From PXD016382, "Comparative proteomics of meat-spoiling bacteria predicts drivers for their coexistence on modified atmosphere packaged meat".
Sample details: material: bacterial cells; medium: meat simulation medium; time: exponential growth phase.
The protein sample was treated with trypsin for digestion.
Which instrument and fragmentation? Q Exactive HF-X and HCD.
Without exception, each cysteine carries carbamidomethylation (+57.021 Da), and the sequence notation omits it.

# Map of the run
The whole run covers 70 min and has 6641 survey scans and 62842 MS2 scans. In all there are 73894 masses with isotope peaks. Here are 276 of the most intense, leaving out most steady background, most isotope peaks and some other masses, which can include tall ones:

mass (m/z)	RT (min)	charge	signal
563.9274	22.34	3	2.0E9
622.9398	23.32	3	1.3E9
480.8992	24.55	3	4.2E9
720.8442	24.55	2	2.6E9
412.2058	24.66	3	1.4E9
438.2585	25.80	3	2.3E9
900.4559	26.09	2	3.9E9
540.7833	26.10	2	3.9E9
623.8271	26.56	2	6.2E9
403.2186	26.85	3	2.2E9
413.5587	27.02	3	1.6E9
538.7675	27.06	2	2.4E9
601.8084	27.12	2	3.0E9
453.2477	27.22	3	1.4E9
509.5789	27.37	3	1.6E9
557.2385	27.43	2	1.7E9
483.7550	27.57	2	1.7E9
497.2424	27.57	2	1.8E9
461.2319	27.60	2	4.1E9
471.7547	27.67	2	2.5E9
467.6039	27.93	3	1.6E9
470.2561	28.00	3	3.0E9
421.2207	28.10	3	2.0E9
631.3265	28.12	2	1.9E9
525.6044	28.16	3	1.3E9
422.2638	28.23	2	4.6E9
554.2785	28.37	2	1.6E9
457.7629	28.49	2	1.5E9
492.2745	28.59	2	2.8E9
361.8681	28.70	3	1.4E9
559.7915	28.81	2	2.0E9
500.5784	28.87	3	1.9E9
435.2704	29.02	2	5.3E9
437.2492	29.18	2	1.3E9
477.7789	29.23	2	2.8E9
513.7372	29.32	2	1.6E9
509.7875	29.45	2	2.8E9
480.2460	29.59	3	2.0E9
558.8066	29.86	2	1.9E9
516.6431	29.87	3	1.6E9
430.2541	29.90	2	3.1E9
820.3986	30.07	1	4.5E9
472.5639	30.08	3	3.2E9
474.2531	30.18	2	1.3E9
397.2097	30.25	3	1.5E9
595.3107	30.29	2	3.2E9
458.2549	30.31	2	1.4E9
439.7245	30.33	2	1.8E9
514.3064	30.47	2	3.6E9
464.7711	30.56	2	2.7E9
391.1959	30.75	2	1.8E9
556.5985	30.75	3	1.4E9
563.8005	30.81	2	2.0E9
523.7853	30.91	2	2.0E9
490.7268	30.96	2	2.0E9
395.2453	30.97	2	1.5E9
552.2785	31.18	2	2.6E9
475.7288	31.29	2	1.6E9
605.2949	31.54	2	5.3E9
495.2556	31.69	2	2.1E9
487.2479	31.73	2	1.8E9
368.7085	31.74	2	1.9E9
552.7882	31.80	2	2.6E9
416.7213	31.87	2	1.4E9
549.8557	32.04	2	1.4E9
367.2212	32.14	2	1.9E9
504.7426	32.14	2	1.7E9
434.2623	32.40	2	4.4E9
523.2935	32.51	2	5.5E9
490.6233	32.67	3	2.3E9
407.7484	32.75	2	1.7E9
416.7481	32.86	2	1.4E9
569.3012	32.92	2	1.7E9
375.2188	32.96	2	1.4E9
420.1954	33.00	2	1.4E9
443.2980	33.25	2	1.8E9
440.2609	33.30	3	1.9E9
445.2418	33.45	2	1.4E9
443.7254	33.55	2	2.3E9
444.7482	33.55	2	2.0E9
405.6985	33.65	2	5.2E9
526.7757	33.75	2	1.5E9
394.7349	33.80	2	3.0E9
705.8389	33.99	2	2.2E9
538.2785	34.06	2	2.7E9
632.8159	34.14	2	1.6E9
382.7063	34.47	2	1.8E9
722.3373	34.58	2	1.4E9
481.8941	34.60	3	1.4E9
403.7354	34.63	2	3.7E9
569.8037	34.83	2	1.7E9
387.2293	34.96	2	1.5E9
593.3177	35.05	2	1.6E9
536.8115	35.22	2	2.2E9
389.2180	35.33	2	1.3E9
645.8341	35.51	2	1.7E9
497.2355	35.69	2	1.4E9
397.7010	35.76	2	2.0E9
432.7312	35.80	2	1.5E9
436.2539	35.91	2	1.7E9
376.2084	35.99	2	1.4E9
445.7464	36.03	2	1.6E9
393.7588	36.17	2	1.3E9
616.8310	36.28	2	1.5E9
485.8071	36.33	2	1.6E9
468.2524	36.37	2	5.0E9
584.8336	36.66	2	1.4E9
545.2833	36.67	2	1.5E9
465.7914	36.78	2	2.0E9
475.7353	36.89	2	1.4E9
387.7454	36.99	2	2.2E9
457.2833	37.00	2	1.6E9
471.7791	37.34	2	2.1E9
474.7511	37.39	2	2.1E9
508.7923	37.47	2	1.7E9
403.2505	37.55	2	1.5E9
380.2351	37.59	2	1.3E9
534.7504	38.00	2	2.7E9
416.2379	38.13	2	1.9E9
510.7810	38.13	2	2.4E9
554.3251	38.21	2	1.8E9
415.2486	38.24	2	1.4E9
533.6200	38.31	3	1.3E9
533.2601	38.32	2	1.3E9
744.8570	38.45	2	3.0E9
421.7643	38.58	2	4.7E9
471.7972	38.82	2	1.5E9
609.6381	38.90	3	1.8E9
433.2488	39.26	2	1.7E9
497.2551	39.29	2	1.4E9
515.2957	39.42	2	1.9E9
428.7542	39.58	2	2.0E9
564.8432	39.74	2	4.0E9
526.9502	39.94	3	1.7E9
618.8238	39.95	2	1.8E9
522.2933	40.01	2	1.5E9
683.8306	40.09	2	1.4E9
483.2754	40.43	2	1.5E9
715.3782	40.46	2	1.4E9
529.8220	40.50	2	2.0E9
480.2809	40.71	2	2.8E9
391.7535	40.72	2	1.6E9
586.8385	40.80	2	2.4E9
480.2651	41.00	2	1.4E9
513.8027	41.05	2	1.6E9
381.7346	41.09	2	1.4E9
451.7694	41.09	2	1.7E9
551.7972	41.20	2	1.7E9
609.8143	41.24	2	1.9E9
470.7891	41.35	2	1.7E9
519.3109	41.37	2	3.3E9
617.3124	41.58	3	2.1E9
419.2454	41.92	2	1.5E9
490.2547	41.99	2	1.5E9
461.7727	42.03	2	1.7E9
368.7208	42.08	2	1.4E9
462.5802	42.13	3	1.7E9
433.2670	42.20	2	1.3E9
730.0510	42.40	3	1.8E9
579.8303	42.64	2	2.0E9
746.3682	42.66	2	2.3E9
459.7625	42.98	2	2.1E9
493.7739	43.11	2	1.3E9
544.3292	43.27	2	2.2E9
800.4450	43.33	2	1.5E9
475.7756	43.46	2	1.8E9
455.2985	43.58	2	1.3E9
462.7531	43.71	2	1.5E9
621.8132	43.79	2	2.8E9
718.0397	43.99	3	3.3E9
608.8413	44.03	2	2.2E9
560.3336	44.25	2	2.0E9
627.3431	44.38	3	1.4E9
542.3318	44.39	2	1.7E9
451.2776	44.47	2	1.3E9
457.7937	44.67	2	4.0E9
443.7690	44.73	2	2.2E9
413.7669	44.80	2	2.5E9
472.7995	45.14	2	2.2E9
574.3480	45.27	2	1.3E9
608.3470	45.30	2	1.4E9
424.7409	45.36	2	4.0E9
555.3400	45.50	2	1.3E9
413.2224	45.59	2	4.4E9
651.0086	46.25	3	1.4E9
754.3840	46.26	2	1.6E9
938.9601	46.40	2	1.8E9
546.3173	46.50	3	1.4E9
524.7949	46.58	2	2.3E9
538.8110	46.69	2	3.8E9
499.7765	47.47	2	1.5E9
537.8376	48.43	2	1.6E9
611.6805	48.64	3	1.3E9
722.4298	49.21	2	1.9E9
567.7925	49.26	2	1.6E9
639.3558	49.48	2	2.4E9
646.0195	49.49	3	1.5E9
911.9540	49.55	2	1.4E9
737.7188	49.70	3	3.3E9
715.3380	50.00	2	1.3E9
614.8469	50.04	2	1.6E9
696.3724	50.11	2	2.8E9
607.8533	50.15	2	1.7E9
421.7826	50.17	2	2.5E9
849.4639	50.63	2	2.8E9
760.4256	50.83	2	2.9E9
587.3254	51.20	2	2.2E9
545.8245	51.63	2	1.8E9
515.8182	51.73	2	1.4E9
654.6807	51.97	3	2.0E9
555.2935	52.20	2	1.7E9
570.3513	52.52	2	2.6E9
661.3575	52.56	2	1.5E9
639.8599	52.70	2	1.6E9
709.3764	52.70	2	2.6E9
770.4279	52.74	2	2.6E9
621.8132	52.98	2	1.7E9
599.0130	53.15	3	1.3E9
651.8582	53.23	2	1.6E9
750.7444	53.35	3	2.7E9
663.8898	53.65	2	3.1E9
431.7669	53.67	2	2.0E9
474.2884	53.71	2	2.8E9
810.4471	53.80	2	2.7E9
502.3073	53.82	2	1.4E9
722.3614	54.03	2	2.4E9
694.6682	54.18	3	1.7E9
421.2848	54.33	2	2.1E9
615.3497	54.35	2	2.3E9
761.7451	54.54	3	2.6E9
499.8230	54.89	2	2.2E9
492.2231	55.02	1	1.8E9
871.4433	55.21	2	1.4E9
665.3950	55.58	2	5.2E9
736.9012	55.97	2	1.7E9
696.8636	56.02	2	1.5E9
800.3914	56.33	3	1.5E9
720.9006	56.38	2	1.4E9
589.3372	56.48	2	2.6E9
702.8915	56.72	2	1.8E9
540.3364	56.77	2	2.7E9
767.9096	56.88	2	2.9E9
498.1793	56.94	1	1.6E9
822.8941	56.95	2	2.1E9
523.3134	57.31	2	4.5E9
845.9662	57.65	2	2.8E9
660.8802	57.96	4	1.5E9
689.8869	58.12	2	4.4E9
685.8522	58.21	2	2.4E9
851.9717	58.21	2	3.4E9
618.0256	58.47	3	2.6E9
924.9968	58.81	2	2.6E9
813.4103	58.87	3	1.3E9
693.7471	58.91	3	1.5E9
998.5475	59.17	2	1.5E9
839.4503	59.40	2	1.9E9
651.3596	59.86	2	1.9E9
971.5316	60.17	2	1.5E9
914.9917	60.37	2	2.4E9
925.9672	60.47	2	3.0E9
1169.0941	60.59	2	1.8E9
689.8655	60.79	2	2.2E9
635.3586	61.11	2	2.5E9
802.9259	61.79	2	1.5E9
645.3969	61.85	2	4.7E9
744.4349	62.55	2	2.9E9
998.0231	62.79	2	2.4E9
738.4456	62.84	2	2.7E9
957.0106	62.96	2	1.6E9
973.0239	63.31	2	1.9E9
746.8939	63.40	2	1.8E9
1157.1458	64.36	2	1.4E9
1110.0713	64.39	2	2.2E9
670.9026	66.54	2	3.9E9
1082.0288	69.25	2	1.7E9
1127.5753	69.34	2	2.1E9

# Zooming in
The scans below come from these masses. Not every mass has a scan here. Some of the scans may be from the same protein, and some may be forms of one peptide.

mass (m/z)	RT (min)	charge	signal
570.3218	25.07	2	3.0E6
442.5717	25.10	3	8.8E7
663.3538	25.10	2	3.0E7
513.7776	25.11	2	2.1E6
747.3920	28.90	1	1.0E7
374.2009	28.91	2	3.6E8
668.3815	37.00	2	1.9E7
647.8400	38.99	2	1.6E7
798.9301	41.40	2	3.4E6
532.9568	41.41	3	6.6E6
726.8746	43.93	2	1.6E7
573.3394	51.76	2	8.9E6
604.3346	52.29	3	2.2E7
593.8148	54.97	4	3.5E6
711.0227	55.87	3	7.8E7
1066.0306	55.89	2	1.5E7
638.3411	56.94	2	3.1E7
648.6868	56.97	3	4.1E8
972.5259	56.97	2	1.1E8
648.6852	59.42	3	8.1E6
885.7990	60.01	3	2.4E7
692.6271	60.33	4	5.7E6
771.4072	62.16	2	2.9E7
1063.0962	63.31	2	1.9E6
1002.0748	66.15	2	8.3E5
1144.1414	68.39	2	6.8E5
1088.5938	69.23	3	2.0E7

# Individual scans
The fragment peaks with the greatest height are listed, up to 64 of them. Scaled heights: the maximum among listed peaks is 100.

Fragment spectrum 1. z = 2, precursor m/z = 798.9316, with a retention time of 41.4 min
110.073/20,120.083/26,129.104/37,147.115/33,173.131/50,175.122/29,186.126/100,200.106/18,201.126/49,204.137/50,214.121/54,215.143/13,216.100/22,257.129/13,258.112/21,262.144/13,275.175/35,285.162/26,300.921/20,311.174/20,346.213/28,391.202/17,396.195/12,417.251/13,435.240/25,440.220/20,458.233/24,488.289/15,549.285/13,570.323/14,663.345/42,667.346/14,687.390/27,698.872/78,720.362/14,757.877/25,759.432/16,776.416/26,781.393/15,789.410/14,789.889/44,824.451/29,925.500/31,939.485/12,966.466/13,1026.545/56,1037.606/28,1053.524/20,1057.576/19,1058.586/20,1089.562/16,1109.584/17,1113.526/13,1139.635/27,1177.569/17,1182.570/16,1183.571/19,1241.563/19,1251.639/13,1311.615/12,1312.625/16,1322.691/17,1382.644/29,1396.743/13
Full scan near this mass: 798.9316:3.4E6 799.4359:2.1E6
Matches:
  SIAGEITTHAQAAAAGK 0.99
Source protein: Dihydrolipoamide acetyltransferase component of pyruvate dehydrogenase complex (RAK27_16750, A0AAW9K7Y3)
Labelled peaks:
186.13  y2-18
698.87  y15^2
1026.55  y11
214.12  int(AAA)
204.14  y2
173.13  a2
201.13  b2
663.35  y14^2
129.10  y1-18
275.18  y3
147.12  y1
925.50  y10
824.45  y9
346.21  y4
1139.64  y12
687.39  y8
285.16  int(AAAA)
458.23  b5
258.11  int(AGE)
311.17  b4-18
110.07  Imm-H
440.22  b5-18
200.11  int(AQ)
1322.69  b14
1109.58  b11
488.29  y6
570.32  y12^2
417.25  y5
1396.74  y15
1251.64  b13
215.14  int(IT)

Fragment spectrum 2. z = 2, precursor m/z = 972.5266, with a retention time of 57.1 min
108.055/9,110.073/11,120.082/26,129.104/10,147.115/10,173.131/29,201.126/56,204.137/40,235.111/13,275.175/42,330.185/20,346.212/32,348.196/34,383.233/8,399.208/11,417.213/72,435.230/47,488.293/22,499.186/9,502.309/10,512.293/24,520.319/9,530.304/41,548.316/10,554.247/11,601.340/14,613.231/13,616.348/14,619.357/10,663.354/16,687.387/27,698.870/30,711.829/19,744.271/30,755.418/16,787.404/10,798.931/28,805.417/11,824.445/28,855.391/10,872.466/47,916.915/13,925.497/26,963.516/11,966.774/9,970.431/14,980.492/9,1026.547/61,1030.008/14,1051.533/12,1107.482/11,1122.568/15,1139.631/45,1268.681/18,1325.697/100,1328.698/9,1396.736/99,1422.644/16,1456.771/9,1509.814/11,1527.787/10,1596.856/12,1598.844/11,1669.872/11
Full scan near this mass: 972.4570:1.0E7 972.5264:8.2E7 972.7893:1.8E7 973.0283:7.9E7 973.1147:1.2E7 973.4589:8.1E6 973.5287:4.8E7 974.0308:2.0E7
Compared with scan 1, the neutral mass is about 347.19 Da heavier. Recurring here: that scan's y8, y9, y10, y11, y12, y14^2, y15 and y15^2. Shifted by that mass: scan 1's b5 to 805.42 (b8 here), b11 to 1456.77 (b14 here), b13 to 1598.84 (b16 here), b14 to 1669.87 (b17 here).
Matches:
  SIFSIAGEITTHAQAAAAGK 0.99
Source protein: Dihydrolipoamide acetyltransferase component of pyruvate dehydrogenase complex (RAK27_16750, A0AAW9K7Y3)
Labelled peaks:
1325.70  y14
1396.74  y15
417.21  b4-18
1026.55  y11
201.13  b2
435.23  b4
872.47  y18^2
1139.63  y12
275.18  y3
530.30  b5-18
204.14  y2
348.20  b3
346.21  y4
698.87  y15^2
173.13  a2
798.93  y17^2
824.45  y9
687.39  y8
120.08  Imm-F
925.50  y10
488.29  y6
330.19  b3-18
1268.68  y13
663.35  y14^2
755.42  y16^2
601.34  b6-18
616.35  y7
235.11  int(FS)
1596.86  y17
1509.81  y16
963.52  prec-18^2
805.42  b8
110.07  Imm-H
1669.87  b17
1598.84  b16
787.40  b8-18
548.32  b5
129.10  y1-18
619.36  b6
1527.79  b15
147.12  y1
520.32  a5
1456.77  b14
1328.70  b13

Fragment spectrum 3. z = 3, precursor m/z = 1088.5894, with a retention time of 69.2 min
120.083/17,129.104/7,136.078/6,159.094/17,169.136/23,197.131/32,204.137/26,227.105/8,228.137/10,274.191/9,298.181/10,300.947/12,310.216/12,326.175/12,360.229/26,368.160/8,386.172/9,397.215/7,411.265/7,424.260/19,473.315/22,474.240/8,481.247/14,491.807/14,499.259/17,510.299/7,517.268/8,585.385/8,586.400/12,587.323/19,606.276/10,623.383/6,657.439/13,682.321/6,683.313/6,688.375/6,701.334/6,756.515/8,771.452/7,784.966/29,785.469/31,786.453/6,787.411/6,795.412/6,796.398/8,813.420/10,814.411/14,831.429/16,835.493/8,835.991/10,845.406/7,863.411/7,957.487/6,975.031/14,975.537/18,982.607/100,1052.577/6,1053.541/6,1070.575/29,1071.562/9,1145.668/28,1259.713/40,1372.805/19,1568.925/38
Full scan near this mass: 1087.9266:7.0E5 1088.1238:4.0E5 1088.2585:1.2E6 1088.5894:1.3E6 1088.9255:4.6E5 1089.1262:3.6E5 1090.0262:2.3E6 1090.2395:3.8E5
Matches:
  GGSTTISNIGSIGGGWFTPVINYPEVAILGVGK isolated at M+2 0.90
Source protein: Dihydrolipoamide acetyltransferase component of pyruvate dehydrogenase complex (RAK27_16750, A0AAW9K7Y3)
Labelled peaks:
982.61  y10
1259.71  y12
1568.93  y15
197.13  int(PV)
785.47  y15^2 isotope
784.97  y15^2
1145.67  y11
360.23  y4
204.14  y2
169.14  int(PV-28)
473.32  y5
424.26  int(PVIN)
1372.81  y13
587.32  int(PVINY)
120.08  Imm-F
159.09  Imm-W
499.26  b6-18
831.43  b9
814.41  b9-17
491.81  y10^2
657.44  y7
310.22  int(PVI)
586.40  y6
326.18  int(PEV)
813.42  b9-18
835.99  y16^2 isotope
298.18  int(TPV)
228.14  int(NI)
386.17  b5-18
517.27  b6
227.11  int(PE)
756.52  y8
835.49  y16^2
411.27  int(TPVI)
129.10  y1-18
397.22  int(PEVA)
510.30  int(PEVAI)
136.08  Imm-Y
623.38  int(PEVAIL)

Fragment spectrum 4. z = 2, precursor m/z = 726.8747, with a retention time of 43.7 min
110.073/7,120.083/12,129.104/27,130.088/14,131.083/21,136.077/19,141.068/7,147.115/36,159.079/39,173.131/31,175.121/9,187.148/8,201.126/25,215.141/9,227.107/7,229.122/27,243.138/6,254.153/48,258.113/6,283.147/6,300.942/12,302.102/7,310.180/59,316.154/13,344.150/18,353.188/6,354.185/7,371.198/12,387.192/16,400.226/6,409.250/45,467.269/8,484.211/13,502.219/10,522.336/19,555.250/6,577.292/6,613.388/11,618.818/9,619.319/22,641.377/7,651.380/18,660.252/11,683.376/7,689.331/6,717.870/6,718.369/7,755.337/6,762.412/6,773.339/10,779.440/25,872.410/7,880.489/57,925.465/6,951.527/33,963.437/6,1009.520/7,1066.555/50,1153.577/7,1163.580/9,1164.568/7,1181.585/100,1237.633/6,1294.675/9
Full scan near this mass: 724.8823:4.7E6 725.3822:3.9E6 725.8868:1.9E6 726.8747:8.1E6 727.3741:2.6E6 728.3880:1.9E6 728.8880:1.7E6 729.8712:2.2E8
Matches:
  ASIDDATQEIVYK 0.99
Source protein: Dihydrolipoamide acetyltransferase component of pyruvate dehydrogenase complex (RAK27_16750, A0AAW9K7Y3)
Labelled peaks:
1181.59  y10
310.18  y2
880.49  y7
1066.56  y9
254.15  b3-18
409.25  y3
159.08  b2
147.12  y1
951.53  y8
173.13  int(SI-28)
129.10  y1-18
229.12  int(ID)
779.44  y6
201.13  int(SI)
131.08  a2
522.34  y4
136.08  Imm-Y
344.15  int(IDD)
651.38  y5
387.19  b4
130.09  y1-17
316.15  int(SID)
484.21  b5-18
371.20  int(QEI)
502.22  b5
1294.68  y11
1163.58  y10-18
215.14  int(EI-28)
718.37  prec-18^2 isotope
141.07  b2-18
302.10  int(DDA)
353.19  int(QEI-18)
717.87  prec-18^2
258.11  int(QE)
243.14  int(EI)
555.25  b6-18
762.41  y6-17

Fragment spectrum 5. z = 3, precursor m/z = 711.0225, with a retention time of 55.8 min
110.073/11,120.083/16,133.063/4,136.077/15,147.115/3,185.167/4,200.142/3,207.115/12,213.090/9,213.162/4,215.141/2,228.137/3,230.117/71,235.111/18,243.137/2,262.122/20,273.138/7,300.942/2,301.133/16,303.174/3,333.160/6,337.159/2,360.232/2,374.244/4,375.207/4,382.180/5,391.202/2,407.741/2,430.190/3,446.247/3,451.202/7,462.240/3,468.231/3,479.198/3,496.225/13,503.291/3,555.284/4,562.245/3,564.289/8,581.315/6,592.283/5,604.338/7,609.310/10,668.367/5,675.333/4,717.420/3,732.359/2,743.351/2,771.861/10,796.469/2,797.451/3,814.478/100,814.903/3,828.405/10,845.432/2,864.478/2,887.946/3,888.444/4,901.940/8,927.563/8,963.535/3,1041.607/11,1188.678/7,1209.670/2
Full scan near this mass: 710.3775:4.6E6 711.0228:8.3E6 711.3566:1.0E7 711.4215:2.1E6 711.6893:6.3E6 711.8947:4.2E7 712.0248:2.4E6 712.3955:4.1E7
Matches:
  HYFNIGIATDTDHGLFVPN 0.99
Source protein: Dihydrolipoamide acetyltransferase component of pyruvate dehydrogenase complex (RAK27_16750, A0AAW9K7Y3)
Labelled peaks:
230.12  y2
301.13  b2
120.08  Imm-F
136.08  Imm-Y
110.07  Imm-H
828.41  b15^2
771.86  b14^2
213.09  y2-17
901.94  b16^2
273.14  a2
675.33  b5
133.06  y1
375.21  int(FNI)
430.19  b3-18
562.25  b4
732.36  b6
743.35  b13^2
360.23  int(LFV)

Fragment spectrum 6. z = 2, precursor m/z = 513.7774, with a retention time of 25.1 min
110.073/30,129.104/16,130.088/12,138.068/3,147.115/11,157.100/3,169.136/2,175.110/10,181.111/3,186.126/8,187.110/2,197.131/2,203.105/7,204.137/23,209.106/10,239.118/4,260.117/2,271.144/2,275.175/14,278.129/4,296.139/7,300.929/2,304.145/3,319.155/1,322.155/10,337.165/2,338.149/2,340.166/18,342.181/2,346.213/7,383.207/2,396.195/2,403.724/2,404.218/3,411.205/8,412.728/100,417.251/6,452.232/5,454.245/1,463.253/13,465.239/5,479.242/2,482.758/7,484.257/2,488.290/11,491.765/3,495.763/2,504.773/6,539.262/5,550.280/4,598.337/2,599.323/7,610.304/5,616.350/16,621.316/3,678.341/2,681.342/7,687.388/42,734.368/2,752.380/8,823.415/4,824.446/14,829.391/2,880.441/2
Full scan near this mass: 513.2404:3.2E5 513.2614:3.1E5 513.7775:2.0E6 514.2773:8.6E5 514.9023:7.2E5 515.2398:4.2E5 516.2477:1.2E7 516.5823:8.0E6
Relative to scan 1, the neutral mass is about 570.31 Da lighter. Recurring here: that scan's y1, y2, y3, y4, y5, y6, y8 and y9. Shifted by that mass: scan 1's b11 to 539.26 (b5 here), b13 to 681.34 (b7 here), b14 to 752.38 (b8 here).
Matches:
  TTHAQAAAAGK 0.99
Source protein: Dihydrolipoamide acetyltransferase component of pyruvate dehydrogenase complex (RAK27_16750, A0AAW9K7Y3)
Labelled peaks:
412.73  y9^2
687.39  y8
110.07  Imm-H
204.14  y2
340.17  b3
129.10  y1-18
616.35  y7
275.18  y3
824.45  y9
463.25  y10^2
130.09  y1-17
147.12  y1
488.29  y6
209.11  int(HA)
175.11  a2
322.16  b3-18
752.38  b8
411.21  b4
186.13  y2-18
346.21  y4
599.32  y7-17
681.34  b7
203.11  b2
504.77  prec-18^2
417.25  y5
610.30  b6
539.26  b5
823.42  b9
239.12  int(TH)
181.11  int(HA-28)
404.22  y9-17^2
342.18  int(AQAA)
383.21  a4
880.44  b10
271.14  int(AQA)
187.11  y2-17
337.17  int(HAQ)
734.37  b8-18
454.25  y10-18^2

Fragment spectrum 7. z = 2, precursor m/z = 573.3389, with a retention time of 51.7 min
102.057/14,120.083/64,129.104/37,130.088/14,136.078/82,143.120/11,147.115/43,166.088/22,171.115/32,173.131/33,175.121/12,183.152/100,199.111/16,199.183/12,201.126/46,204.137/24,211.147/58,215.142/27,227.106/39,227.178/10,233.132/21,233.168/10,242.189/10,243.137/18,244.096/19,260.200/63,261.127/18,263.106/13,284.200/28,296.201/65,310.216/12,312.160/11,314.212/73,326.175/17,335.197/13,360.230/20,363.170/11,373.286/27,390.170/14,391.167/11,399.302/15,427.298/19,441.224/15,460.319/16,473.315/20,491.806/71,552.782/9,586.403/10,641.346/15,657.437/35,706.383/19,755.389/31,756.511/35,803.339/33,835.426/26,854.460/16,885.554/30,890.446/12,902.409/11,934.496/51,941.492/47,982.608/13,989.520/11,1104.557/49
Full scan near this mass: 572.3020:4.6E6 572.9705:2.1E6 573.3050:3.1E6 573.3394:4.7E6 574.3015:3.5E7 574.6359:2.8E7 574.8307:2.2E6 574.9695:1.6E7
Matches:
  YPEVAILGVGK 0.99
Source protein: Dihydrolipoamide acetyltransferase component of pyruvate dehydrogenase complex (RAK27_16750, A0AAW9K7Y3)
Labelled peaks:
136.08  Imm-Y
491.81  y10^2
147.12  y1
129.10  y1-18
756.51  y8
657.44  y7
885.55  y9
284.20  int(VAI)
204.14  y2
233.13  a2
360.23  y4
473.32  y5
261.13  b2
326.18  int(PEV)
130.09  y1-17
390.17  b3
102.06  Imm-E
982.61  y10
586.40  y6

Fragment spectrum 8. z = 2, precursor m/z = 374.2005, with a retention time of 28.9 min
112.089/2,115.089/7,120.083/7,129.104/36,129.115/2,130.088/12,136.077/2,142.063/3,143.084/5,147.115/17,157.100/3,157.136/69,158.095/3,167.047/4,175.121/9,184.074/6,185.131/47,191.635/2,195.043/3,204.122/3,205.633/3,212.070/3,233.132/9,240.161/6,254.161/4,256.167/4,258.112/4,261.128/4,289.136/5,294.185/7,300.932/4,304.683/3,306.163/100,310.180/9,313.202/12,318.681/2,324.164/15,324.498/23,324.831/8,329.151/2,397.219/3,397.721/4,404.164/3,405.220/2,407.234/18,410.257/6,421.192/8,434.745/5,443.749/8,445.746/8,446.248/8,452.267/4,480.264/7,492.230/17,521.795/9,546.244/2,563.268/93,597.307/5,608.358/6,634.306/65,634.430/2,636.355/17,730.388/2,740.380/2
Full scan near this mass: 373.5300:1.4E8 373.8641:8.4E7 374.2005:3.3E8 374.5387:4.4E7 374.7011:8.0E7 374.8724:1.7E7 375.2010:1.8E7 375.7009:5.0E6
Matches:
  LAAADMR 0.99
Source protein: Dihydrolipoamide acetyltransferase component of pyruvate dehydrogenase complex (RAK27_16750, A0AAW9K7Y3)
Labelled peaks:
306.16  y2
563.27  y5
157.14  a2
634.31  y6
185.13  b2
492.23  y4
175.12  y1
421.19  y3
115.09  int(AA-28)
289.14  y2-17
143.08  int(AA)
256.17  b3
258.11  int(AAD)
158.10  y1-17
404.16  y3-17
112.09  Imm-R-17
546.24  y5-17
129.12  Imm-R
329.15  int(AAAD)

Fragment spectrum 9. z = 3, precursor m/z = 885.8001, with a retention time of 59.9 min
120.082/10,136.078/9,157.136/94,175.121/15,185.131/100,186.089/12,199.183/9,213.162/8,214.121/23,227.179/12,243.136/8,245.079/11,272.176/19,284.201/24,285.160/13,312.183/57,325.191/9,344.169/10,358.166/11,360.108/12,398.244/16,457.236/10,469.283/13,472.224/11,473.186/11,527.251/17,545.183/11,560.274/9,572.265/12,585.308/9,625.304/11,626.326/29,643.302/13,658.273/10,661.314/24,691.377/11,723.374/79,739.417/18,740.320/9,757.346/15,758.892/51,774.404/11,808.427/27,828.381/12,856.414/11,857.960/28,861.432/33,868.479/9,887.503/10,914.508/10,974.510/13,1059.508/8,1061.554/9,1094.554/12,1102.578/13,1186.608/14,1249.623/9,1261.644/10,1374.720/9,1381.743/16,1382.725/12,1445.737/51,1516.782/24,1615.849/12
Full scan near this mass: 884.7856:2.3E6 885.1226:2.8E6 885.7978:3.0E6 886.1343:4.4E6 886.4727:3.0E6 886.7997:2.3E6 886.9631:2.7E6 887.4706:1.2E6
Matches:
  AIVNADDEIVVAPVM[Oxidation]QLSLSFDHR 0.99
Source protein: Dihydrolipoamide acetyltransferase component of pyruvate dehydrogenase complex (RAK27_16750, A0AAW9K7Y3)
Labelled peaks:
185.13  b2
157.14  a2
723.37  y12^2
312.18  y2
1445.74  y12
758.89  y13^2
861.43  y7
857.96  y15^2
808.43  y14^2
1516.78  y13
661.31  y5
284.20  b3
214.12  int(VN)
398.24  b4
1381.74  y12-64
175.12  y1
469.28  b5
643.30  y5-18
974.51  y8
1102.58  y9
285.16  int(VNA)
828.38  b8
1615.85  y14
360.11  int(DDE)
186.09  int(NA)
691.38  y12-64^2
358.17  int(DEI)
245.08  int(DE)
774.40  y6
120.08  Imm-F
457.24  int(DEIV)
344.17  int(PVM[Oxidation])
914.51  y16^2
1249.62  y10
213.16  int(IV)
243.14  int(EI)

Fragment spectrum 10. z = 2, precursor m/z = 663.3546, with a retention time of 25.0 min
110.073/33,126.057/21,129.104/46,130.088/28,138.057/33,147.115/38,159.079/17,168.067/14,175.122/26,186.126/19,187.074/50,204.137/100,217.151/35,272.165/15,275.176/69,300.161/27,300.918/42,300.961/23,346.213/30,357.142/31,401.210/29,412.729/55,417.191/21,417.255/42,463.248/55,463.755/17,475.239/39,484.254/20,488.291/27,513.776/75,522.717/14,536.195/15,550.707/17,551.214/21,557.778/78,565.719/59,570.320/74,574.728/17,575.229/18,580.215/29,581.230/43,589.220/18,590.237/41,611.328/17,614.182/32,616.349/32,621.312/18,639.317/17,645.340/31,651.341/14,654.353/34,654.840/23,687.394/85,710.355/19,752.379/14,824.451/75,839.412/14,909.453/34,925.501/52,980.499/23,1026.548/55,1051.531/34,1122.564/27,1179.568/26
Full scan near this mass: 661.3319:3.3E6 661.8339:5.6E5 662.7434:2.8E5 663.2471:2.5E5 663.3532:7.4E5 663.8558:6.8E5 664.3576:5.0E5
Compared with scan 1, the neutral mass is about 271.15 Da lighter. Shared peaks include scan 1's y4, y5, y6, y8, y9, y10, y11 and y12^2. Moved by the same mass: that scan's b5 to 187.07 (b2 here), b13 to 980.50 (b10 here), b14 to 1051.53 (b11 here).
Matches:
  GEITTHAQAAAAGK 0.99
Source protein: Dihydrolipoamide acetyltransferase component of pyruvate dehydrogenase complex (RAK27_16750, A0AAW9K7Y3)
Labelled peaks:
204.14  y2
687.39  y8
513.78  y11^2
824.45  y9
570.32  y12^2
275.18  y3
463.25  y10^2
1026.55  y11
412.73  y9^2
925.50  y10
187.07  b2
129.10  y1-18
417.26  y5
147.12  y1
909.45  b9
1051.53  b11
654.35  prec-18^2
110.07  Imm-H
616.35  y7
346.21  y4
401.21  b4
130.09  y1-17
300.16  b3
1122.56  b12
488.29  y6
980.50  b10
654.84  prec-17^2
484.25  b5-18
710.36  b7
186.13  y2-18
621.31  b6-18
639.32  b6
159.08  a2
272.17  a3

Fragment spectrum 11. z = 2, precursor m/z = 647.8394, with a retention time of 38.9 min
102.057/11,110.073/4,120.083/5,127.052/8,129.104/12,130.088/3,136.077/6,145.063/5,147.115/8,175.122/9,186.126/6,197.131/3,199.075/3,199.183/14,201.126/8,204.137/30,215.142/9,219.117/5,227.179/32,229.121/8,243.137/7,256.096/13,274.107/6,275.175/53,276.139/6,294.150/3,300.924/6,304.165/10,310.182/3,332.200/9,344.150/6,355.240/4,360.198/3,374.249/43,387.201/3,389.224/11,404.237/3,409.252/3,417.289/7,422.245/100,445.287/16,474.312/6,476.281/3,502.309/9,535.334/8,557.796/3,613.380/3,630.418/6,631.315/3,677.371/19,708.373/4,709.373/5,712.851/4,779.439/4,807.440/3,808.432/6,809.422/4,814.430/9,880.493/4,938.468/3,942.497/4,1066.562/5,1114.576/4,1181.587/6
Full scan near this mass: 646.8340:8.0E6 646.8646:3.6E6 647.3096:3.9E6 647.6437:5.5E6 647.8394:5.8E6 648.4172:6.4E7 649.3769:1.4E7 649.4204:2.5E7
Against scan 4, the neutral mass is about 158.07 Da lighter. Shared peaks include that scan's y1, y2, y3, y6, y7, y9 and y10. Moved by the same mass: that scan's b4 to 229.12 (b2 here), b5 to 344.15 (b3 here).
Matches:
  IDDATQEIVYK 0.90
Source protein: Dihydrolipoamide acetyltransferase component of pyruvate dehydrogenase complex (RAK27_16750, A0AAW9K7Y3)
Labelled peaks:
129.10  y1-18
102.06  Imm-E
147.12  y1
229.12  b2
201.13  a2
136.08  Imm-Y
344.15  b3
1181.59  y10
1066.56  y9
880.49  y7
779.44  y6
310.18  y2
409.25  y3
130.09  y1-17

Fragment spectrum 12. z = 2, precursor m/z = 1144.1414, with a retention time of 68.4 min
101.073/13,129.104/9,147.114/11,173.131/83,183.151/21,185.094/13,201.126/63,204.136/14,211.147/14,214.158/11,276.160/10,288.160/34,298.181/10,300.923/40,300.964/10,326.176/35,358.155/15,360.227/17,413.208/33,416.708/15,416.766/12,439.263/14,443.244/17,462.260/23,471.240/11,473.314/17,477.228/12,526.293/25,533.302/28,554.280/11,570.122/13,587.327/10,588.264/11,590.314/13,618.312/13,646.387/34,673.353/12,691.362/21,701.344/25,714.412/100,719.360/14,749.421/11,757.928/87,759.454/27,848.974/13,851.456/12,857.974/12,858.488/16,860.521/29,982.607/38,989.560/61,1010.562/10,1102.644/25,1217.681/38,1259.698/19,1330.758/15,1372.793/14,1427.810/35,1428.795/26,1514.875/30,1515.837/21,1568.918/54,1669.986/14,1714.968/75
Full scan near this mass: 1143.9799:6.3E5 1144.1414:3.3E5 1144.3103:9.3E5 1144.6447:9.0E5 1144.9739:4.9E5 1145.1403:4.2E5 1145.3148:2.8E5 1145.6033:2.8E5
Relative to scan 7, the neutral mass is about 1141.60 Da heavier. Recurring here: scan 7's y1, y2, y4, y5 and y10.
Matches:
  IGGGWFTPVINYPEVAILGVGK 0.90
Source protein: Dihydrolipoamide acetyltransferase component of pyruvate dehydrogenase complex (RAK27_16750, A0AAW9K7Y3)
Labelled peaks:
1568.92  y15
982.61  y10
701.34  b7-18
691.36  a7
1259.70  y12
473.31  y5
360.23  y4
443.24  a5
1669.99  y16
1372.79  y13
204.14  y2
719.36  b7
618.31  b6
590.31  a6
471.24  b5
147.11  y1
1010.56  b10-18
129.10  y1-18

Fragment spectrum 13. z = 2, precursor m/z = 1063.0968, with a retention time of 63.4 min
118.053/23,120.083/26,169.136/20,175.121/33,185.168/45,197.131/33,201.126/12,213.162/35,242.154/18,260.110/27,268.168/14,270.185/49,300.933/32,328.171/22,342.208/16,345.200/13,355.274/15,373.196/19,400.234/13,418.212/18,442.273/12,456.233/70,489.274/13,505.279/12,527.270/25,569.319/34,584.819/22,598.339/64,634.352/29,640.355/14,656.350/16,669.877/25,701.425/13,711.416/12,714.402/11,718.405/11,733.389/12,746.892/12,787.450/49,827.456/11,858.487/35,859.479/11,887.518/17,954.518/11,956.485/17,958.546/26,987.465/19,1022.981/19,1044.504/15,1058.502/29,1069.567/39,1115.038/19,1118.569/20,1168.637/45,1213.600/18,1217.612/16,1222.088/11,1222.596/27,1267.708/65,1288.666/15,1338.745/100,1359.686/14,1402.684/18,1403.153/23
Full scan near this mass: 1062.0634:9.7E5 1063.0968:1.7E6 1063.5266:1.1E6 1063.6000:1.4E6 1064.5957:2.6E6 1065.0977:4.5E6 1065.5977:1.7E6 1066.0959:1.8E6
Matches:
  KAIVNADDEIVVAPVMQLSL 0.90
Source protein: Dihydrolipoamide acetyltransferase component of pyruvate dehydrogenase complex (RAK27_16750, A0AAW9K7Y3)
Labelled peaks:
1338.75  b13
456.23  int(PVMQ)
1267.71  b12
787.45  y7
270.19  int(VVA)
1168.64  b11
1069.57  b10
858.49  y8
569.32  int(PVMQL)
634.35  b12^2
669.88  b13^2
584.82  b11^2
328.17  int(PVM)
373.20  int(MQL)
956.49  b9
656.35  int(PVMQLS)
342.21  int(EIV)
268.17  int(VAP)
201.13  y2-18
442.27  y4-18
718.41  b14^2

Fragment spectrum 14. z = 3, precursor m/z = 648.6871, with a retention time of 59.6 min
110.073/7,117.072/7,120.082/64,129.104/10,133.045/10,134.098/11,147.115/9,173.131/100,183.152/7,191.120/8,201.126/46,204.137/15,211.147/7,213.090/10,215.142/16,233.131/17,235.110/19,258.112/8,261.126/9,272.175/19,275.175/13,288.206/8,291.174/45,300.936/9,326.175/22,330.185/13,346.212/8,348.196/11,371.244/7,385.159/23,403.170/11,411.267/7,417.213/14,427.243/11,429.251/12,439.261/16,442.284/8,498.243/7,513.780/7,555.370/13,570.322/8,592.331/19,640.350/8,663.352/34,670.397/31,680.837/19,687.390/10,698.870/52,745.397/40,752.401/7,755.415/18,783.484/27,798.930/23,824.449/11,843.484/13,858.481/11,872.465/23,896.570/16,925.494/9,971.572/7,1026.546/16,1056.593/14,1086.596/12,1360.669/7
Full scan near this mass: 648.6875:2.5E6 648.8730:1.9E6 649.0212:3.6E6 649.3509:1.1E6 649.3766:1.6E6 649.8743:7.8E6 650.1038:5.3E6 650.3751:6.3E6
Same neutral mass as scan 2, at another charge, but 3 min later. The peaks in common include that scan's y9, y10, y11, y14^2, y15^2, y16^2, y17^2 and y18^2.
Matches:
  SIFSIAGEITTHAQAAAAGK 0.99
Source protein: Dihydrolipoamide acetyltransferase component of pyruvate dehydrogenase complex (RAK27_16750, A0AAW9K7Y3)
Labelled peaks:
173.13  a2
120.08  Imm-F
698.87  y15^2
201.13  b2
663.35  y14^2
872.47  y18^2
798.93  y17^2
235.11  int(FS)
755.42  y16^2
1026.55  y11
215.14  int(IT)
204.14  y2
275.18  y3
330.19  b3-18
824.45  y9
348.20  b3
129.10  y1-18
687.39  y8
147.12  y1
925.49  y10
258.11  int(AGE)
346.21  y4
570.32  y12^2
513.78  y11^2
110.07  Imm-H

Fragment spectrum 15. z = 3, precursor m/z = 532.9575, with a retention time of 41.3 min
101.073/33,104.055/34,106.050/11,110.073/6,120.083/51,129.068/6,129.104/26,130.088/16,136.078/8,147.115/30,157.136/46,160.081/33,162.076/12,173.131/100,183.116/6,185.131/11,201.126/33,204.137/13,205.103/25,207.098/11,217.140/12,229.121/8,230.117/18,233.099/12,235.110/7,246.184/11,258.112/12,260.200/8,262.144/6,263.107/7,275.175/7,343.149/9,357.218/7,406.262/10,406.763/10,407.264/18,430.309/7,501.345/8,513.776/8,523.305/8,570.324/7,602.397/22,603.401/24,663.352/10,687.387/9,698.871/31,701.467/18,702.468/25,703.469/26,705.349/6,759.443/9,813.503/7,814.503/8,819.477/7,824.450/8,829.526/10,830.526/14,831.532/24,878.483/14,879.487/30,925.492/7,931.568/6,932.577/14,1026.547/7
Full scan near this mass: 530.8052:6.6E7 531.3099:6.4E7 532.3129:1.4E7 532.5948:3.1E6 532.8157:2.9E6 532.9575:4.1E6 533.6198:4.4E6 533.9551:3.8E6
Same neutral mass as scan 1, in a different charge state and at about the same time. Shared peaks include scan 1's y3, y8, y9, y10, y11, y12^2, y14^2 and y15^2.
Matches:
  SIAGEITTHAQAAAAGK 0.99
Source protein: Dihydrolipoamide acetyltransferase component of pyruvate dehydrogenase complex (RAK27_16750, A0AAW9K7Y3)
Labelled peaks:
173.13  a2
201.13  b2
101.07  Imm-Q
698.87  y15^2
147.12  y1
129.10  y1-18
130.09  y1-17
204.14  y2
258.11  int(AGE)
663.35  y14^2
687.39  y8
824.45  y9
513.78  y11^2
1026.55  y11
275.18  y3
570.32  y12^2
925.49  y10
183.12  b2-18
110.07  Imm-H

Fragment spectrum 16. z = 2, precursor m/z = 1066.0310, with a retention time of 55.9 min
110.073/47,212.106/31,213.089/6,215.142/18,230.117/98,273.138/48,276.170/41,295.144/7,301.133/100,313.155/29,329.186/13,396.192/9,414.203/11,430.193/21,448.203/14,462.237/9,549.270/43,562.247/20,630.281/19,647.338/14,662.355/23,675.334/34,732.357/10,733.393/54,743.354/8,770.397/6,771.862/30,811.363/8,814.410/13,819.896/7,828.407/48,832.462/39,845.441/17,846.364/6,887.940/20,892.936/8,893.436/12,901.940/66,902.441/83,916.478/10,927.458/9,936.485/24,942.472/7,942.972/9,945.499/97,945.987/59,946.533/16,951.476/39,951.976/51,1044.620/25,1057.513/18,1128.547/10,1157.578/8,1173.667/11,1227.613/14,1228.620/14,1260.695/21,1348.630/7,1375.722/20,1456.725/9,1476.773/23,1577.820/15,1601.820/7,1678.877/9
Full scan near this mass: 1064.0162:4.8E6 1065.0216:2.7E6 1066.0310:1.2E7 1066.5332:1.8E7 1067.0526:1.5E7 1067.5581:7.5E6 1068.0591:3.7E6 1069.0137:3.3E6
The same neutral mass as scan 5, in a different charge state and at about the same time. Shared peaks include scan 5's b4, b5, b6, b13^2, b14^2, b15^2, b16^2 and y2.
Matches:
  HYFNIGIATDTDHGLFVPN 0.99
Source protein: Dihydrolipoamide acetyltransferase component of pyruvate dehydrogenase complex (RAK27_16750, A0AAW9K7Y3)
Labelled peaks:
301.13  b2
230.12  y2
902.44  b16^2 isotope
901.94  b16^2
951.98  b17^2 isotope
828.41  b15^2
273.14  a2
110.07  Imm-H
951.48  b17^2
675.33  b5
212.11  y2-18
771.86  b14^2
430.19  b3-18
562.25  b4
1057.51  prec-17^2
845.44  b7
448.20  b3
647.34  a5
329.19  y3
893.44  b16-18^2 isotope
916.48  b8
732.36  b6
942.97  b17-18^2 isotope
1456.73  y14
892.94  b16-18^2
743.35  b13^2
942.47  b17-18^2
1348.63  b12
819.90  b15-17^2
213.09  y2-17

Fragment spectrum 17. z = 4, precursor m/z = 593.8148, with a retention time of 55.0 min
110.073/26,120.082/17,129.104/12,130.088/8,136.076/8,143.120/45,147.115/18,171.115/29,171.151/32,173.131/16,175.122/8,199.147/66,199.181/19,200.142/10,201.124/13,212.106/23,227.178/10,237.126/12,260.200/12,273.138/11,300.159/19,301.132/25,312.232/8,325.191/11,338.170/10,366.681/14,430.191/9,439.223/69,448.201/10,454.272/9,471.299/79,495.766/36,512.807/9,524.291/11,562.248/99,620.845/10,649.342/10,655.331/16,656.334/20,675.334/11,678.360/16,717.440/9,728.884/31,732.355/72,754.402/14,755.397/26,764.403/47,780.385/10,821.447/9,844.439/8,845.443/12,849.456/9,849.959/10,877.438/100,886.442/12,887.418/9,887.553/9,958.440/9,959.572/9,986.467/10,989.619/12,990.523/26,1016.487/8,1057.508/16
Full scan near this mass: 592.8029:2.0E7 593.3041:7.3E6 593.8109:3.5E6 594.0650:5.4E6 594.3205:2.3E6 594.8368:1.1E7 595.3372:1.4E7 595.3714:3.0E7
Against scan 16, this peptide measures about 241.18 Da heavier. Recurring here: scan 16's b2, b3, b4, b5, b6 and b7. Moved by the same mass: that scan's y2 to 471.30 (y4 here).
Matches:
  HYFNIGIATDTDHGLFVPNIK 0.99
Source protein: Dihydrolipoamide acetyltransferase component of pyruvate dehydrogenase complex (RAK27_16750, A0AAW9K7Y3)
Labelled peaks:
562.25  b4
471.30  y4
732.36  b6
764.40  y14^2
728.88  y13^2
110.07  Imm-H
755.40  y14-18^2
301.13  b2
212.11  int(PN)
147.12  y1
120.08  Imm-F
678.36  y12^2
366.68  b6^2
129.10  y1-18
260.20  y2
845.44  b7
273.14  a2
325.19  int(PNI)
675.33  b5
849.96  y16^2 isotope
448.20  b3
620.85  y11^2
338.17  b5^2
717.44  y6
887.55  y8
512.81  y9^2
849.46  y16^2
430.19  b3-18
454.27  y4-17
130.09  y1-17
136.08  Imm-Y
Further peaks fit a co-eluting peptide: GLEMVMTTFR (2+, m/z 592.80): b2 171.12, y1 175.12, b3 300.16, y4 524.29, y5 655.33, y6 754.40

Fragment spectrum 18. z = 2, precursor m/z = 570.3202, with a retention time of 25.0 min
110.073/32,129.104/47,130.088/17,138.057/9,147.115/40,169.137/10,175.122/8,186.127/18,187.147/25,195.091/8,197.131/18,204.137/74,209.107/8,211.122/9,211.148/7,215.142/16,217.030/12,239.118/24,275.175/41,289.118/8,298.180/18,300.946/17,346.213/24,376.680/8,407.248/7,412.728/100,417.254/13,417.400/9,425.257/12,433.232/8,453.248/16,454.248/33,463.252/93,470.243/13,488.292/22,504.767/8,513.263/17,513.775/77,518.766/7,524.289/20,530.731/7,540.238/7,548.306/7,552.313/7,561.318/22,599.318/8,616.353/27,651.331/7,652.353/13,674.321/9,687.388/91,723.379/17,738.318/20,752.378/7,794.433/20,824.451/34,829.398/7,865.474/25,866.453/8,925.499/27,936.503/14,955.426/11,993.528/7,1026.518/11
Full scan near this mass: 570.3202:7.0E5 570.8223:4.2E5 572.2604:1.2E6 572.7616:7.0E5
Against scan 6, the neutral mass is about 113.09 Da heavier. Shared peaks include scan 6's y4, y5, y6, y7, y8, y9, y9^2 and y10^2. Shifted by that mass: that scan's b3 to 453.25 (b4 here), b4 to 524.29 (b5 here), b5 to 652.35 (b6 here), b7 to 794.43 (b8 here), b9 to 936.50 (b10 here).
Matches:
  ITTHAQAAAAGK 0.99
Source protein: Dihydrolipoamide acetyltransferase component of pyruvate dehydrogenase complex (RAK27_16750, A0AAW9K7Y3)
Labelled peaks:
412.73  y9^2
463.25  y10^2
687.39  y8
513.78  y11^2
204.14  y2
129.10  y1-18
275.18  y3
147.12  y1
824.45  y9
454.25  y10-18^2
110.07  Imm-H
616.35  y7
925.50  y10
187.15  a2
346.21  y4
239.12  int(TH)
488.29  y6
561.32  prec-18^2
524.29  b5
794.43  b8
186.13  y2-18
197.13  b2-18
298.18  b3-18
130.09  y1-17
453.25  b4
215.14  b2
936.50  b10
417.25  y5
652.35  b6
425.26  a4
211.12  int(TH-28)
209.11  int(HA)
504.77  y11-18^2
433.23  b9^2
599.32  y7-17
993.53  b11

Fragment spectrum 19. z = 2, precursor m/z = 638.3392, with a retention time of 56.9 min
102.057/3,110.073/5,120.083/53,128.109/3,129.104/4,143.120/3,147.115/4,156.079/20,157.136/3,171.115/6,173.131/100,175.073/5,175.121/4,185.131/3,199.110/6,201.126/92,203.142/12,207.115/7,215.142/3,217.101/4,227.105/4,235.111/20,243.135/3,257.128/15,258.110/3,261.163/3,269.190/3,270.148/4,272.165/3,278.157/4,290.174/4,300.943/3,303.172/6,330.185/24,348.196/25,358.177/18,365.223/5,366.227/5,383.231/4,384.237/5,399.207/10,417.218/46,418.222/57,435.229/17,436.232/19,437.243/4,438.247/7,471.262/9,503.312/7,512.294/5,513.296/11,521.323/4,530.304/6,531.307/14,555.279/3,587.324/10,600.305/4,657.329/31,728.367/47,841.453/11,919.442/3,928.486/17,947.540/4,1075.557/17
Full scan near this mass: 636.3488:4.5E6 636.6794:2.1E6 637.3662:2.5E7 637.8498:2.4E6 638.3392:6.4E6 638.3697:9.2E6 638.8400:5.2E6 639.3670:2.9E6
Compared with scan 2, this peptide measures about 668.37 Da lighter. The two peak together, so the shorter may have broken off the longer in the ion source. Shared peaks include that scan's b2, b3 and b4. Moved by the same mass: scan 2's y10 to 257.13 (y2 here), y11 to 358.18 (y3 here), y12 to 471.26 (y4 here), y13 to 600.31 (y5 here), y14 to 657.33 (y6 here).
Matches:
  SIFSIAGEITTH 0.99
Source protein: Dihydrolipoamide acetyltransferase component of pyruvate dehydrogenase complex (RAK27_16750, A0AAW9K7Y3)
Labelled peaks:
173.13  a2
201.13  b2
120.08  Imm-F
728.37  y7
417.22  b4-18
657.33  y6
348.20  b3
330.19  b3-18
156.08  y1
235.11  int(FS)
358.18  y3
1075.56  y10
435.23  b4
928.49  y9
257.13  y2
841.45  y8
471.26  y4
207.12  int(FS-28)
530.30  b5-18
110.07  Imm-H
217.10  int(FS-18)
600.31  y5
261.16  int(IF)
258.11  int(AGE)
215.14  int(IT)
157.14  int(IA-28)
185.13  int(IA)
102.06  Imm-E
272.17  int(SIA)
243.14  int(EI)

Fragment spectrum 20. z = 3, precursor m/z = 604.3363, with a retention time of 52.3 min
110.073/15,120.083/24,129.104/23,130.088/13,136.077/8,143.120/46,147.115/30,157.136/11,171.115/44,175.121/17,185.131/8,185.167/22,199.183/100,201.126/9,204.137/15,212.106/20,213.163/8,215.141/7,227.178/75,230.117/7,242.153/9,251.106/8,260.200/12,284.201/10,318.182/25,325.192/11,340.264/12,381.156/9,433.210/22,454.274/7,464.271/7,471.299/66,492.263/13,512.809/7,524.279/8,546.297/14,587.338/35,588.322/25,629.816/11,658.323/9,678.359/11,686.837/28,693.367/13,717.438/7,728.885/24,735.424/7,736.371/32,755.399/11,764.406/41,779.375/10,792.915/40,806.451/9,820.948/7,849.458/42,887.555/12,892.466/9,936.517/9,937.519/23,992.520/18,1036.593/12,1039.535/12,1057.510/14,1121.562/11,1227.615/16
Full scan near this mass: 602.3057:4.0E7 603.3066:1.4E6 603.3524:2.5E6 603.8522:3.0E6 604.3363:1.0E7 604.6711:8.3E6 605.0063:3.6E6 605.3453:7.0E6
Compared with scan 17, this peptide measures about 561.24 Da lighter. Recurring here: that scan's y4, y6, y8, y9^2, y12^2, y13^2, y14^2 and y16^2. Moved by the same mass: that scan's b6 to 171.12 (b2 here), b7 to 284.20 (b3 here).
Matches:
  IGIATDTDHGLFVPNIK 0.99
Source protein: Dihydrolipoamide acetyltransferase component of pyruvate dehydrogenase complex (RAK27_16750, A0AAW9K7Y3)
Labelled peaks:
471.30  y4
143.12  a2
171.12  b2
849.46  y16^2
764.41  y14^2
147.12  y1
728.89  y13^2
120.08  Imm-F
129.10  y1-18
110.07  Imm-H
130.09  y1-17
887.56  y8
260.20  y2
755.40  y14-18^2
325.19  int(PNI)
678.36  y12^2
284.20  b3
242.15  int(GIA)
820.95  y15^2
454.27  y4-17
512.81  y9^2
717.44  y6

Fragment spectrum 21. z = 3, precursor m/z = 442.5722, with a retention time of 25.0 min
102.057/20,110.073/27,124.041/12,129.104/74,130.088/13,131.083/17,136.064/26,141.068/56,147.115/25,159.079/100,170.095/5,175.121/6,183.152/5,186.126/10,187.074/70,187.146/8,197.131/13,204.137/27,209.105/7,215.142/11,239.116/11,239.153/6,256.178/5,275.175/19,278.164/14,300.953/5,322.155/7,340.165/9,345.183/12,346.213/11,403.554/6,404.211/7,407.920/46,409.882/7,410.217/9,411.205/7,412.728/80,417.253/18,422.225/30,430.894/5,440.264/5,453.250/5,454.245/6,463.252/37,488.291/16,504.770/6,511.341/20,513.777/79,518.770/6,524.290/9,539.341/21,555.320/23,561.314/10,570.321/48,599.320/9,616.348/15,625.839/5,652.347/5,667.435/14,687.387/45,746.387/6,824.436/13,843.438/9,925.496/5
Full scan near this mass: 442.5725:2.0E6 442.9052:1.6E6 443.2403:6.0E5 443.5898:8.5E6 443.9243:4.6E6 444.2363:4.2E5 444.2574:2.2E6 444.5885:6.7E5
Same neutral mass as scan 10, at another charge and at about the same time. The peaks in common include that scan's y6, y7, y8, y9^2, y10, y10^2, y11^2 and y12^2.
Matches:
  GEITTHAQAAAAGK 0.99
Source protein: Dihydrolipoamide acetyltransferase component of pyruvate dehydrogenase complex (RAK27_16750, A0AAW9K7Y3)
Labelled peaks:
159.08  a2
412.73  y9^2
513.78  y11^2
129.10  y1-18
187.07  b2
570.32  y12^2
687.39  y8
463.25  y10^2
204.14  y2
110.07  Imm-H
147.12  y1
102.06  Imm-E
275.18  y3
417.25  y5
488.29  y6
616.35  y7
130.09  y1-17
197.13  int(IT-18)
239.12  int(TH)
215.14  int(IT)
346.21  y4
561.31  y12-18^2
186.13  y2-18
340.17  int(TTH)
599.32  y7-17
187.15  int(IT-28)
411.21  b8-17^2
209.11  int(HA)
322.16  int(TTH-18)
404.21  y9-17^2
504.77  y11-18^2
454.25  y10-18^2
453.25  int(ITTH)
625.84  y13-18^2
925.50  y10

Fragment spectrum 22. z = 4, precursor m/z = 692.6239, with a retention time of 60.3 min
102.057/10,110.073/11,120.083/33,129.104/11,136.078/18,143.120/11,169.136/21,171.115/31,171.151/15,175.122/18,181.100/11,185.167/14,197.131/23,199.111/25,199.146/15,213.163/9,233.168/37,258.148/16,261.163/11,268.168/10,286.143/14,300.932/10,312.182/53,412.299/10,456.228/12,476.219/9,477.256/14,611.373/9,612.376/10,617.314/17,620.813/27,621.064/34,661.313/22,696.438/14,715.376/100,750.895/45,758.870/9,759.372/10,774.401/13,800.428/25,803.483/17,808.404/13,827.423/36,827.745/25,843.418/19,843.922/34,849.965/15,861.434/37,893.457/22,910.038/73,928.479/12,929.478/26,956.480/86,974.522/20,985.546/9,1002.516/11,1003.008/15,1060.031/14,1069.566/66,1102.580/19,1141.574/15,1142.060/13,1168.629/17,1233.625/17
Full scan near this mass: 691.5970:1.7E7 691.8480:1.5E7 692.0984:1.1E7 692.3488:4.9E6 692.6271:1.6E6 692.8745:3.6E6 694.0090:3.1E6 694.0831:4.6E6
Compared with scan 13, this peptide measures about 642.29 Da heavier. Recurring here: scan 13's b9, b10 and b11.
Matches:
  KAIVNADDEIVVAPVMQLSLSFDHR 0.99
Source protein: Dihydrolipoamide acetyltransferase component of pyruvate dehydrogenase complex (RAK27_16750, A0AAW9K7Y3)
Labelled peaks:
715.38  y12^2
956.48  b9
1069.57  b10
312.18  y2
750.90  y13^2
861.43  y7
120.08  Imm-F
171.12  int(VA)
800.43  y14^2
197.13  int(PV)
661.31  y5
169.14  int(PV-28)
974.52  y8
1102.58  y9
843.42  y7-18
175.12  y1
1233.63  y10
1168.63  b11
617.31  y10^2
199.15  int(VV)
171.15  int(VV-28)
849.97  y15^2
185.17  int(IV-28)
477.26  y12^3
774.40  y6
110.07  Imm-H
143.12  int(VA-28)
102.06  Imm-E
268.17  int(VAP)
412.30  b4
213.16  int(IV)

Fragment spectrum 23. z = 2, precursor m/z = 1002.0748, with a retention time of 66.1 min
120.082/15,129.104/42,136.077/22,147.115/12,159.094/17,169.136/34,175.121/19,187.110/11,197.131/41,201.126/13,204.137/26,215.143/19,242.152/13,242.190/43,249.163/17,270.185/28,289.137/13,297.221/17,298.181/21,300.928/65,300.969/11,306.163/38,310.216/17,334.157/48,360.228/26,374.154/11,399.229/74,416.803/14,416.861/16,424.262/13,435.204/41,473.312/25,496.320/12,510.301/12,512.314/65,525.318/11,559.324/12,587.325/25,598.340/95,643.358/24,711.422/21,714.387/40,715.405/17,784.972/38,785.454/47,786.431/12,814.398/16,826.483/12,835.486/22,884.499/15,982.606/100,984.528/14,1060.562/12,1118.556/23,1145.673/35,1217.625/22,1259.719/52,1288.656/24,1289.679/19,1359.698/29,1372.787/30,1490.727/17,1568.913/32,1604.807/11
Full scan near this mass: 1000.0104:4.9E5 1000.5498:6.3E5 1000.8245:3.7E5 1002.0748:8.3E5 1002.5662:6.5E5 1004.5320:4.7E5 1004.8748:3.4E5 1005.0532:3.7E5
Relative to scan 12, this peptide measures about 284.13 Da lighter. Recurring here: that scan's y1, y2, y4, y5, y10, y12, y13 and y15.
Matches:
  WFTPVINYPEVAILGVGK 0.90
Source protein: Dihydrolipoamide acetyltransferase component of pyruvate dehydrogenase complex (RAK27_16750, A0AAW9K7Y3)
Labelled peaks:
982.61  y10
1259.72  y12
334.16  b2
129.10  y1-18
435.20  b3
784.97  y15^2
306.16  a2
1145.67  y11
1568.91  y15
1372.79  y13
270.19  int(LGV)
360.23  y4
204.14  y2
587.33  int(PVINY)
473.31  y5
1118.56  b9
136.08  Imm-Y
835.49  y16^2
298.18  int(TPV)
310.22  int(PVI)
159.09  Imm-W
120.08  Imm-F
424.26  int(PVIN)
826.48  y16-18^2
510.30  int(PEVAI)
147.12  y1
187.11  y2-17

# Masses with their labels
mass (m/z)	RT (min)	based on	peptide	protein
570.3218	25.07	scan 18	ITTHAQAAAAGK	Dihydrolipoamide acetyltransferase component of pyruvate dehydrogenase complex (A0AAW9K7Y3)
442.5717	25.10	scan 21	GEITTHAQAAAAGK	Dihydrolipoamide acetyltransferase component of pyruvate dehydrogenase complex (A0AAW9K7Y3)
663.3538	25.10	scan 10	GEITTHAQAAAAGK	Dihydrolipoamide acetyltransferase component of pyruvate dehydrogenase complex (A0AAW9K7Y3)
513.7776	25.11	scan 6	TTHAQAAAAGK	Dihydrolipoamide acetyltransferase component of pyruvate dehydrogenase complex (A0AAW9K7Y3)
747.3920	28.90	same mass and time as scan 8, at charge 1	LAAADMR	Dihydrolipoamide acetyltransferase component of pyruvate dehydrogenase complex (A0AAW9K7Y3)
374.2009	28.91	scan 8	LAAADMR	Dihydrolipoamide acetyltransferase component of pyruvate dehydrogenase complex (A0AAW9K7Y3)
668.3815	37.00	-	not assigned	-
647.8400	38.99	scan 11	IDDATQEIVYK	Dihydrolipoamide acetyltransferase component of pyruvate dehydrogenase complex (A0AAW9K7Y3)
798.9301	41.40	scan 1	SIAGEITTHAQAAAAGK	Dihydrolipoamide acetyltransferase component of pyruvate dehydrogenase complex (A0AAW9K7Y3)
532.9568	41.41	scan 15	SIAGEITTHAQAAAAGK	Dihydrolipoamide acetyltransferase component of pyruvate dehydrogenase complex (A0AAW9K7Y3)
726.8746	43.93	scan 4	ASIDDATQEIVYK	Dihydrolipoamide acetyltransferase component of pyruvate dehydrogenase complex (A0AAW9K7Y3)
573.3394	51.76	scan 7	YPEVAILGVGK	Dihydrolipoamide acetyltransferase component of pyruvate dehydrogenase complex (A0AAW9K7Y3)
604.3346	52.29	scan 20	IGIATDTDHGLFVPNIK	Dihydrolipoamide acetyltransferase component of pyruvate dehydrogenase complex (A0AAW9K7Y3)
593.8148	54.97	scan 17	HYFNIGIATDTDHGLFVPNIK	Dihydrolipoamide acetyltransferase component of pyruvate dehydrogenase complex (A0AAW9K7Y3)
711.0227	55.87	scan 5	HYFNIGIATDTDHGLFVPN	Dihydrolipoamide acetyltransferase component of pyruvate dehydrogenase complex (A0AAW9K7Y3)
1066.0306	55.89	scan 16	HYFNIGIATDTDHGLFVPN	Dihydrolipoamide acetyltransferase component of pyruvate dehydrogenase complex (A0AAW9K7Y3)
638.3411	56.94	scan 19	SIFSIAGEITTH	Dihydrolipoamide acetyltransferase component of pyruvate dehydrogenase complex (A0AAW9K7Y3)
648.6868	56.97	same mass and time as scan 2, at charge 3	SIFSIAGEITTHAQAAAAGK	Dihydrolipoamide acetyltransferase component of pyruvate dehydrogenase complex (A0AAW9K7Y3)
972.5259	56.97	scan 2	SIFSIAGEITTHAQAAAAGK	Dihydrolipoamide acetyltransferase component of pyruvate dehydrogenase complex (A0AAW9K7Y3)
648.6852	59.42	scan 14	SIFSIAGEITTHAQAAAAGK	Dihydrolipoamide acetyltransferase component of pyruvate dehydrogenase complex (A0AAW9K7Y3)
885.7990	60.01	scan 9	AIVNADDEIVVAPVM[Oxidation]QLSLSFDHR	Dihydrolipoamide acetyltransferase component of pyruvate dehydrogenase complex (A0AAW9K7Y3)
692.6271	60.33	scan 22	KAIVNADDEIVVAPVMQLSLSFDHR	Dihydrolipoamide acetyltransferase component of pyruvate dehydrogenase complex (A0AAW9K7Y3)
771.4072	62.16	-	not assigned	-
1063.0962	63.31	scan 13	KAIVNADDEIVVAPVMQLSL	Dihydrolipoamide acetyltransferase component of pyruvate dehydrogenase complex (A0AAW9K7Y3)
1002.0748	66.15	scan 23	WFTPVINYPEVAILGVGK	Dihydrolipoamide acetyltransferase component of pyruvate dehydrogenase complex (A0AAW9K7Y3)
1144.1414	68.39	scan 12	IGGGWFTPVINYPEVAILGVGK	Dihydrolipoamide acetyltransferase component of pyruvate dehydrogenase complex (A0AAW9K7Y3)
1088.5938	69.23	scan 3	GGSTTISNIGSIGGGWFTPVINYPEVAILGVGK isolated at M+2	Dihydrolipoamide acetyltransferase component of pyruvate dehydrogenase complex (A0AAW9K7Y3)

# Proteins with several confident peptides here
- Scans 1, 2, 3, 4, 5, 6, 7, 8, 9, 10, 11, 12, 13, 14, 15, 16, 17, 18, 19, 20, 21, 22 and 23: 19 peptides of Dihydrolipoamide acetyltransferase component of pyruvate dehydrogenase complex (RAK27_16750, A0AAW9K7Y3). These scans cover residues 388-421, 427-486 and 490-514 of its 542 residues.